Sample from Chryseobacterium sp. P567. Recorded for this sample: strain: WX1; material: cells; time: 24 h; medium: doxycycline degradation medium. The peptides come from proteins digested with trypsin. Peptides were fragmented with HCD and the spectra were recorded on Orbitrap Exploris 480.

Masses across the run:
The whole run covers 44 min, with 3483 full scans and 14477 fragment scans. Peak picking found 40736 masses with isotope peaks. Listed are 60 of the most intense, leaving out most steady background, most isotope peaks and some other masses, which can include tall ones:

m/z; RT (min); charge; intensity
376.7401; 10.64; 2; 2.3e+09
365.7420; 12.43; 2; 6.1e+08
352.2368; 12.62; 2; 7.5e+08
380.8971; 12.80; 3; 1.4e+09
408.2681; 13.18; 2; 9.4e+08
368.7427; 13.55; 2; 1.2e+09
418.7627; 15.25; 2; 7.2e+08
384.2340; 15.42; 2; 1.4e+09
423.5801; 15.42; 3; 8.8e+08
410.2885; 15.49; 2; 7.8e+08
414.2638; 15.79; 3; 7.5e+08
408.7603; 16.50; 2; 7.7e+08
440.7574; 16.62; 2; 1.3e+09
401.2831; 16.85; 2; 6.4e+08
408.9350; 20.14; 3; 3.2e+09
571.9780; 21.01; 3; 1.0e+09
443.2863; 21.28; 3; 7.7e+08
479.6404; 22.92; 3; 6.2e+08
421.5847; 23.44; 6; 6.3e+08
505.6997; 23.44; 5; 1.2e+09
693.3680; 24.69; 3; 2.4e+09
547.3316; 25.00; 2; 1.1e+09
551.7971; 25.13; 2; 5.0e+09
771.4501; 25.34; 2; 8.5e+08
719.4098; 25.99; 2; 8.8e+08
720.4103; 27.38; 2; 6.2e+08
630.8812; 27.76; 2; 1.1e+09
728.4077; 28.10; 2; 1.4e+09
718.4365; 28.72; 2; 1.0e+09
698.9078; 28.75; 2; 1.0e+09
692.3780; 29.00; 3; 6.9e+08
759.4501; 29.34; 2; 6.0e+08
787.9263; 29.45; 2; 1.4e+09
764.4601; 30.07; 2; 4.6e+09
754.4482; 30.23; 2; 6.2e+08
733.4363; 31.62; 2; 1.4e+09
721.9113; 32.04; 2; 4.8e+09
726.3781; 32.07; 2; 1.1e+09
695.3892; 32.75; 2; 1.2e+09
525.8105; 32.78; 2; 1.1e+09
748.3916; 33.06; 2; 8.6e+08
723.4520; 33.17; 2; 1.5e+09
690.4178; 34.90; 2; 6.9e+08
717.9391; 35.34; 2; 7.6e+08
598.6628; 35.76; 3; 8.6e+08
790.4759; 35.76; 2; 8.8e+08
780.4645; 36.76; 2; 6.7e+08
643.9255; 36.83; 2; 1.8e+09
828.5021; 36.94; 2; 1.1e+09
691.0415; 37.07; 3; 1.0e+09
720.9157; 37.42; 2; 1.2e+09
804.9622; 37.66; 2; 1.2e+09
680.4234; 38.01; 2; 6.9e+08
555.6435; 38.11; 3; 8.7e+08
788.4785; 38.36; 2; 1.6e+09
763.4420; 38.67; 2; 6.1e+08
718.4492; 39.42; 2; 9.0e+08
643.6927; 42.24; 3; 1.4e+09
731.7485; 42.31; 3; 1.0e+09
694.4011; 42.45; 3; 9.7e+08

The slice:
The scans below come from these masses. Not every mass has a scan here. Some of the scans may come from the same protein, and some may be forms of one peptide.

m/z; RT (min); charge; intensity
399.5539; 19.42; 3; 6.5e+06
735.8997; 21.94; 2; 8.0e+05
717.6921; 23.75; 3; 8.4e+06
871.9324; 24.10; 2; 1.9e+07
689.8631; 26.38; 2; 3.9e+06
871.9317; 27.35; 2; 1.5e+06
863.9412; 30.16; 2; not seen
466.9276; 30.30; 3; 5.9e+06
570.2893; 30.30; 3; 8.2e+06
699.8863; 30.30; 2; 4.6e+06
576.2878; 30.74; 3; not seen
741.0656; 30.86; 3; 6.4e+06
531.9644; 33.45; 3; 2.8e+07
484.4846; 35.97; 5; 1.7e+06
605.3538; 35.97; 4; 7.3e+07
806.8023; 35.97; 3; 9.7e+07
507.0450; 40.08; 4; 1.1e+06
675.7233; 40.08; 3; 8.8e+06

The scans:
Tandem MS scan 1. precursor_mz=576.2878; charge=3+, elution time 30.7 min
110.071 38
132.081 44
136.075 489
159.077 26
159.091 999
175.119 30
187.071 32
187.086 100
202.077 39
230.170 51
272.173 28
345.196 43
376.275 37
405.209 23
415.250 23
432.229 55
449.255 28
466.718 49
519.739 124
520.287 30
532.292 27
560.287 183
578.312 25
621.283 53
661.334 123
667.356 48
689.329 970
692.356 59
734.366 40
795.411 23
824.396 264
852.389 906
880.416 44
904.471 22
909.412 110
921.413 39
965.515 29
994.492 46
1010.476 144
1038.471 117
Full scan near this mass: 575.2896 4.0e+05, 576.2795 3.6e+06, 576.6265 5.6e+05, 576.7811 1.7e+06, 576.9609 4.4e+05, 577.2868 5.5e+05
Call: (tmt)-ANYNMGLITDTER
Conf.: 0.85
Not ruled out: something unlisted (prob. 0.15)
Fragment annotation: 136.08: imm. Y, 175.12: y1, 230.17: intact tag, 405.21: y3, 415.25: b2, 578.31: b3, 621.28: y5, 692.36: b4, 734.37: y6, 880.42: b6, 904.47: y8

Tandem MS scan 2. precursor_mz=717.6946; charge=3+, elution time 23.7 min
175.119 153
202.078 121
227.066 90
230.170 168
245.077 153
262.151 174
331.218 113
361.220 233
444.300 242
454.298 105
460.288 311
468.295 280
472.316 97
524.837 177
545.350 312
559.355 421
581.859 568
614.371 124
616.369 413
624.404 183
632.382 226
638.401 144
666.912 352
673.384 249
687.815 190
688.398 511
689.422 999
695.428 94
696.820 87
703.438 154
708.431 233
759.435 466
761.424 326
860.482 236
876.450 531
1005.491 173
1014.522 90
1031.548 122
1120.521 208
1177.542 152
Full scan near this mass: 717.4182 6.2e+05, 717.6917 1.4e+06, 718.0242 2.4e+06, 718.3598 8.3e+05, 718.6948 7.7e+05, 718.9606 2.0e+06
Call: (tmt)-TITSEDEN(deam)GNTAEVVVSR
Conf.: 0.99
Not ruled out: n/a
Fragment annotation: 175.12: y1, 227.07: ED-H2O internal, 230.17: intact tag, 245.08: ED internal, 262.15: y2, 331.22: b1, 361.22: y3, 444.30: b2, 460.29: y4, 545.35: b3, 559.36: y5, 614.37: b4-H2O, 632.38: b4, 688.40: y6, 759.44: y7, 761.42: b5, 860.48: y8, 876.45: b6, 1005.49: b7, 1014.52: y10-NH3, 1031.55: y10, 1120.52: b8, 1177.54: b9

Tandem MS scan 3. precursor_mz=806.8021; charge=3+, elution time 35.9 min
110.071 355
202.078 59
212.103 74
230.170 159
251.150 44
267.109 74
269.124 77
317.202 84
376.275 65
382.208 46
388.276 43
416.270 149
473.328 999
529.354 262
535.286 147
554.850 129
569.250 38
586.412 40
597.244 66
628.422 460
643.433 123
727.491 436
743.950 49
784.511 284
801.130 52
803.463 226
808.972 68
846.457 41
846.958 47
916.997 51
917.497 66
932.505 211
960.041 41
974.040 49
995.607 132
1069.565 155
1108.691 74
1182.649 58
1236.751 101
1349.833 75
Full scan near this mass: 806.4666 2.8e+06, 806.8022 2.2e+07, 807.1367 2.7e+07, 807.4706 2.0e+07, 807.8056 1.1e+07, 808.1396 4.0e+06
Call: (tmt)-SVIVVGPNLQLHEC(cam)GIPK(tmt)
Conf.: 0.99
Not ruled out: n/a
Fragment annotation: 110.07: imm. H, 212.10: PN internal, 230.17: intact tag, 251.15: LH internal, 267.11: HE internal, 269.12: GPN internal, 317.20: b1, 376.28: y1, 382.21: GPNL internal, 388.28: a2, 416.27: b2, 473.33: y2, 529.35: b3, 535.29: y7 2+, 586.41: y3, 628.42: b4, 643.43: y4, 727.49: b5, 743.95: b12 2+, 784.51: b6, 801.13: p-NH3 3+, 803.46: y5, 846.46: y13 2+, 846.96: y13 2+ isotope, 917.00: b15 2+, 917.50: b15 2+ isotope, 932.51: y6, 995.61: b8, 1069.57: y7, 1108.69: b9, 1182.65: y8, 1236.75: b10, 1349.83: b11

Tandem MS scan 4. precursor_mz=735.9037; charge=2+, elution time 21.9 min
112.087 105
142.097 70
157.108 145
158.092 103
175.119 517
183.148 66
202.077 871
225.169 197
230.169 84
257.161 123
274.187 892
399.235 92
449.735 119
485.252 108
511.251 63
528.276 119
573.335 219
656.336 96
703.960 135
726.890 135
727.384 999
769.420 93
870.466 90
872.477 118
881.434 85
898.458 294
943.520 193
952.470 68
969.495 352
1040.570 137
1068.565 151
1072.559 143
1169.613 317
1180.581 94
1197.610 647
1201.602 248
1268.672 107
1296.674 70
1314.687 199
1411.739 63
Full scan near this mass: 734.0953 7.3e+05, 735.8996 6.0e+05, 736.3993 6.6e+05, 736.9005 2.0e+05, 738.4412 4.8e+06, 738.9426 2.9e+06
Call: RIEEAGLEAVEVR
Conf.: 0.90
Not ruled out: n/a
Fragment annotation: 112.09: imm. R-NH3, 157.11: y1-H2O, 158.09: y1-NH3, 175.12: y1, 257.16: y2-NH3, 274.19: y2, 399.24: b3, 449.74: b8 2+, 485.25: b9 2+, 511.25: b4-NH3, 528.28: b4, 573.34: y5, 656.34: b6, 726.89: p-H2O 2+, 727.38: p-NH3 2+, 769.42: b7, 870.47: a8, 872.48: y8, 881.43: b8-NH3, 898.46: b8, 943.52: y9, 952.47: b9-NH3, 969.50: b9, 1040.57: a10, 1068.57: b10, 1072.56: y10, 1169.61: a11, 1180.58: b11-NH3, 1197.61: b11, 1201.60: y11, 1296.67: b12, 1314.69: y12

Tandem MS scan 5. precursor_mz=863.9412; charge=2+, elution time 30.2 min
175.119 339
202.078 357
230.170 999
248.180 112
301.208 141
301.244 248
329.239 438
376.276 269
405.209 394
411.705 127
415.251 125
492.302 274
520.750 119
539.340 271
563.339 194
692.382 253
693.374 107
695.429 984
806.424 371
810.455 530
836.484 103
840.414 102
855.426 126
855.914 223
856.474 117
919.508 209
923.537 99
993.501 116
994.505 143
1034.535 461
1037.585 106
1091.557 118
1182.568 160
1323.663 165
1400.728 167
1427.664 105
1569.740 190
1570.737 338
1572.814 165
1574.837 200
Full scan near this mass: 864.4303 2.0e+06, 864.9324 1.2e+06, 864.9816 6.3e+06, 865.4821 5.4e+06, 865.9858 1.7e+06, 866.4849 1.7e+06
The same neutral mass as scan 1, at another charge. Shared peaks include that scan's b2, y1 and y3.
Call: (tmt)-ANYNMGLITDTER
Conf.: 0.50
Not ruled out: something unlisted (prob. 0.50)
Fragment annotation: 175.12: y1, 230.17: intact tag, 301.21: b1, 405.21: y3, 415.25: b2, 855.43: p-NH3 2+, 993.50: b7, 994.51: b7 isotope

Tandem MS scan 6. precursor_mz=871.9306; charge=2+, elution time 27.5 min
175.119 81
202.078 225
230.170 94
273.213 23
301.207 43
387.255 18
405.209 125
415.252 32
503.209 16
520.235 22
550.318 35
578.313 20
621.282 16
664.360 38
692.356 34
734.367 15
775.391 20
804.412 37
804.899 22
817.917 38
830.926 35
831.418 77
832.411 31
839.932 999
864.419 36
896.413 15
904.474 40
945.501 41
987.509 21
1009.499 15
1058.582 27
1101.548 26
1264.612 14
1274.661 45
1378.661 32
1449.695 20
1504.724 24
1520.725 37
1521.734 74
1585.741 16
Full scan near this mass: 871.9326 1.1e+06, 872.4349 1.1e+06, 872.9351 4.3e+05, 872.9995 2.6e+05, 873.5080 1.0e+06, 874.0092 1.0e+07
Against scan 1, the neutral mass is about 16.01 Da heavier. Recurring here: that scan's b2, b3, b4, y1, y3, y5, y6 and y8. Moved by the same mass: that scan's b6 to 896.41.
Call: (tmt)-ANYNM(ox)GLITDTER
Conf.: 0.99
Not ruled out: n/a
Fragment annotation: 175.12: y1, 230.17: intact tag, 273.21: a1, 301.21: b1, 387.26: a2, 405.21: y3, 415.25: b2, 503.21: y4-NH3, 520.24: y4, 550.32: a3, 578.31: b3, 621.28: y5, 664.36: a4, 692.36: b4, 734.37: y6, 775.39: b5-CH4SO, 832.41: b6-CH4SO, 839.93: p-CH4SO 2+, 896.41: b6, 904.47: y8, 945.50: b7-CH4SO, 987.51: y9-CH4SO, 1009.50: b7, 1058.58: b8-CH4SO, 1101.55: y10-CH4SO, 1264.61: y11-CH4SO, 1274.66: b10-CH4SO, 1378.66: y12-CH4SO

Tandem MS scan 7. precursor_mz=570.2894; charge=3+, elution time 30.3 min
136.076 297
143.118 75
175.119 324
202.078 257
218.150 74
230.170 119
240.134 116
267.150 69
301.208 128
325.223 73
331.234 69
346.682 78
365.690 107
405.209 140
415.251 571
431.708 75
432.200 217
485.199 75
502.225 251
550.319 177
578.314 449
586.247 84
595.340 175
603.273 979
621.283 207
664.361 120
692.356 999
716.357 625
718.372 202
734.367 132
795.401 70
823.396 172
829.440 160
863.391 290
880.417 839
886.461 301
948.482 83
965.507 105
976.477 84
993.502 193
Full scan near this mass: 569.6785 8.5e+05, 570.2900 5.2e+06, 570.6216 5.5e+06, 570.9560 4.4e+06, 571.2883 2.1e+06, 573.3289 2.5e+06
Relative to scan 1, this peptide measures about 18.00 Da lighter. The peaks in common include scan 1's b2, b3, b4, b6, y1 and y3. Moved by the same mass: that scan's y5 to 603.27, y6 to 716.36, y8 to 886.46.
Call: (tmt)-ANYNMGLITD(-h2o)TER
Conf.: 0.80
Not ruled out: something unlisted (prob. 0.20)
Fragment annotation: 136.08: imm. Y, 175.12: y1, 230.17: intact tag, 301.21: b1, 405.21: y3, 415.25: b2, 485.20: y4-NH3, 502.23: y4, 550.32: a3, 578.31: b3, 586.25: y5-NH3, 603.27: y5, 664.36: a4, 692.36: b4, 716.36: y6, 795.40: a5, 823.40: b5, 829.44: y7, 863.39: b6-NH3, 880.42: b6, 886.46: y8, 965.51: a7, 976.48: b7-NH3, 993.50: b7

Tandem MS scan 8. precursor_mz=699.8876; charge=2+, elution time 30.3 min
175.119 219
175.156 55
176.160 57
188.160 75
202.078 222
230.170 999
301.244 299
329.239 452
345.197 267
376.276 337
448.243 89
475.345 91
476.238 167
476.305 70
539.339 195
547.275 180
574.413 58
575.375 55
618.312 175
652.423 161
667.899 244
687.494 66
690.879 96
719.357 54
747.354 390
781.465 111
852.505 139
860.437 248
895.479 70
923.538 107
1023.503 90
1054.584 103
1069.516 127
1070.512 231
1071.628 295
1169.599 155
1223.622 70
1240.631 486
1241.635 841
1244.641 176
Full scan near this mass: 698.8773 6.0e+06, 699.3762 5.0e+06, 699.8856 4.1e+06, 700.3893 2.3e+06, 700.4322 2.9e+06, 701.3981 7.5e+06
Call: (tmt)-DMAAELYK(tmt)
Conf.: 0.99
Not ruled out: n/a
Fragment annotation: 230.17: intact tag, 345.20: b1, 376.28: y1, 448.24: a2, 476.24: b2, 539.34: y2, 547.28: b3, 618.31: b4, 652.42: y3, 690.88: p-H2O 2+, 719.36: a5, 747.35: b5, 781.47: y4, 852.51: y5, 860.44: b6, 923.54: y6, 1023.50: b7, 1054.58: y7

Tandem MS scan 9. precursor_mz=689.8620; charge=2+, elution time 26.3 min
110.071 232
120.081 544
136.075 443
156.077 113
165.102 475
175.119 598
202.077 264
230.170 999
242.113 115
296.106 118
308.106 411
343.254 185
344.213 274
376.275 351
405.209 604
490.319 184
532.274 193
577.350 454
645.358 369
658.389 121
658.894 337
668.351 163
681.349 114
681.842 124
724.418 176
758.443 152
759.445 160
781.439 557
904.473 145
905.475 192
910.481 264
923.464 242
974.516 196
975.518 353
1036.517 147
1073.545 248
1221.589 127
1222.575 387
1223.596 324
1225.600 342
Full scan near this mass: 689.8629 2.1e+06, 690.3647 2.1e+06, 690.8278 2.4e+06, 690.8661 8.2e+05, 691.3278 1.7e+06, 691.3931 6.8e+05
Relative to scan 1, this peptide measures about 348.13 Da lighter. Recurring here: scan 1's y1, y3 and y8. Shifted by that mass: that scan's b6 to 532.27 (b3 here).
Call: (tmt)-NMGLITDTER
Conf.: 0.99
Not ruled out: n/a
Fragment annotation: 175.12: y1, 230.17: intact tag, 344.21: b1, 405.21: y3, 532.27: b3, 645.36: b4, 681.35: p-NH3 2+, 758.44: b5, 904.47: y8, 974.52: b7

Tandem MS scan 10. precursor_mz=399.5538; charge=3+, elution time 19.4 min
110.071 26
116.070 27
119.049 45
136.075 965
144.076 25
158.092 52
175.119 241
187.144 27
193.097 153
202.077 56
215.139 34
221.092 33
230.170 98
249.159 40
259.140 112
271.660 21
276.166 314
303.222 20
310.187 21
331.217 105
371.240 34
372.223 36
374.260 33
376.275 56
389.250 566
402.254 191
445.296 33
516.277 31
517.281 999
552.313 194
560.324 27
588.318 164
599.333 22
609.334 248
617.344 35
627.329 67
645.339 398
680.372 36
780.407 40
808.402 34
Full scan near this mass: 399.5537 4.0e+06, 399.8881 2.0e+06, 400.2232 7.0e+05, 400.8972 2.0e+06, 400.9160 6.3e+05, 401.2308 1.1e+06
Call: (tmt)-TADAGYLTR
Conf.: 0.99
Not ruled out: n/a
Fragment annotation: 136.08: imm. Y, 158.09: y1-NH3, 175.12: y1, 187.14: LT-CO internal, 193.10: GY-CO internal, 215.14: LT internal, 221.09: GY internal, 230.17: intact tag, 259.14: y2-NH3, 276.17: y2, 303.22: a1, 331.22: b1, 371.24: y3-H2O, 372.22: y3-NH3, 374.26: a2, 389.25: y3, 402.25: b2, 517.28: b3, 552.31: y4, 560.32: a4, 588.32: b4, 609.33: y5, 617.34: a5, 627.33: b5-H2O, 645.34: b5, 680.37: y6, 780.41: a6, 808.40: b6

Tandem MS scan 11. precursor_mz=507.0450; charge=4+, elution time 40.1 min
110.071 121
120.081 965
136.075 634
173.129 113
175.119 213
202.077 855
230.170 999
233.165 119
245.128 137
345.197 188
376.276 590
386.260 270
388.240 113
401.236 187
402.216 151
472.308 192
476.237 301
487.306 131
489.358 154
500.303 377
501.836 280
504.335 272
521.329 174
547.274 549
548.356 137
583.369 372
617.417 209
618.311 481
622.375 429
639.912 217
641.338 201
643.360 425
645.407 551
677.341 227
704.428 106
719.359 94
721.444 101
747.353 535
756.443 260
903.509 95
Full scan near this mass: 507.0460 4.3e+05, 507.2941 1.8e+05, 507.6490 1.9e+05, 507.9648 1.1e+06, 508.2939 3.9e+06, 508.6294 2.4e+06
Compared with scan 8, this peptide measures about 626.39 Da heavier. Shared peaks include scan 8's b1, b2, b3, b4 and b5.
Call: (tmt)-DMAAELYK(tmt)PFIIR
Conf.: 0.99
Not ruled out: n/a
Fragment annotation: 120.08: imm. F, 136.08: imm. Y, 175.12: y1, 230.17: intact tag, 245.13: PF internal, 345.20: b1, 388.24: y11 4+, 476.24: b2, 501.84: y6 2+, 521.33: YK(tmt) internal, 547.27: b3, 548.36: y4, 583.37: y7 2+, 618.31: b4, 639.91: y8 2+, 645.41: y5, 704.43: y9 2+, 719.36: a5, 747.35: b5

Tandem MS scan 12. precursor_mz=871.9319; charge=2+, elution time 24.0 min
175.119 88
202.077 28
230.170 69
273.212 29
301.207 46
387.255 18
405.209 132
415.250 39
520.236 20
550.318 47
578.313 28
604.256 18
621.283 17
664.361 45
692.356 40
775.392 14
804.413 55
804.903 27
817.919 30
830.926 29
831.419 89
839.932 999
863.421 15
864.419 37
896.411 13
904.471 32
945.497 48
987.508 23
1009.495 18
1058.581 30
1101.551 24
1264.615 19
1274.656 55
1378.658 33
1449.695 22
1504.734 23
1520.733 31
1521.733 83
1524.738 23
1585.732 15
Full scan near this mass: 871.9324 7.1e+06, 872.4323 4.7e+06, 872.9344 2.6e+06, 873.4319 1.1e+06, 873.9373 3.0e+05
The same precursor as scan 6, but 4 min earlier. Shared peaks include scan 6's b4, b6, b7, y1, y3, y4, y5 and y8.
Call: (tmt)-ANYNM(ox)GLITDTER
Conf.: 0.99
Not ruled out: n/a
Fragment annotation: 175.12: y1, 230.17: intact tag, 273.21: a1, 301.21: b1, 387.26: a2, 405.21: y3, 415.25: b2, 520.24: y4, 550.32: a3, 578.31: b3, 604.26: y5-NH3, 621.28: y5, 664.36: a4, 692.36: b4, 775.39: b5-CH4SO, 839.93: p-CH4SO 2+, 863.42: p-NH3 2+, 896.41: b6, 904.47: y8, 945.50: b7-CH4SO, 987.51: y9-CH4SO, 1009.50: b7, 1058.58: b8-CH4SO, 1101.55: y10-CH4SO, 1264.62: y11-CH4SO, 1274.66: b10-CH4SO, 1378.66: y12-CH4SO

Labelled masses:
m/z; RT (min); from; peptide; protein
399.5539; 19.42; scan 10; (tmt)-TADAGYLTR; rpoC
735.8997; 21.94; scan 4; RIEEAGLEAVEVR; rpoC
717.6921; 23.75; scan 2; (tmt)-TITSEDEN(deam)GNTAEVVVSR; rpoC
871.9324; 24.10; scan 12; (tmt)-ANYNM(ox)GLITDTER; rpoC
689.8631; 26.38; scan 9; (tmt)-NMGLITDTER; rpoC
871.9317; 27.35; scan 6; (tmt)-ANYNM(ox)GLITDTER; rpoC
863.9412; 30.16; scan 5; (tmt)-ANYNMGLITDTER (uncertain); rpoC, if the peptide is right
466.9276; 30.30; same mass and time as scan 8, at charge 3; (tmt)-DMAAELYK(tmt); rpoC
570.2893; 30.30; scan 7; (tmt)-ANYNMGLITD(-h2o)TER (uncertain); rpoC, if the peptide is right
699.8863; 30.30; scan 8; (tmt)-DMAAELYK(tmt); rpoC
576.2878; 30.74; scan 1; (tmt)-ANYNMGLITDTER; rpoC
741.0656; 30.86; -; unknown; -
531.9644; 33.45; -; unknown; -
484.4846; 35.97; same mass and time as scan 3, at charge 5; (tmt)-SVIVVGPNLQLHEC(cam)GIPK(tmt); rpoC
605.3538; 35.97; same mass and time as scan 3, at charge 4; (tmt)-SVIVVGPNLQLHEC(cam)GIPK(tmt); rpoC
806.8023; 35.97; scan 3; (tmt)-SVIVVGPNLQLHEC(cam)GIPK(tmt); rpoC
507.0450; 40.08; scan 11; (tmt)-DMAAELYK(tmt)PFIIR; rpoC
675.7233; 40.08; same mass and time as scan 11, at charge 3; (tmt)-DMAAELYK(tmt)PFIIR; rpoC

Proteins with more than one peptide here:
- Scans 1, 2, 3, 4, 6, 8, 9, 10, 11 and 12: 8 peptides of DNA-directed RNA polymerase subunit beta' (rpoC, A0A411DI51, Chryseobacterium indologenes). These scans cover residues 367-397, 678-690, 797-805, 878-890 and 972-989 of its 1421 residues. Scans 5 and 7 may belong here too.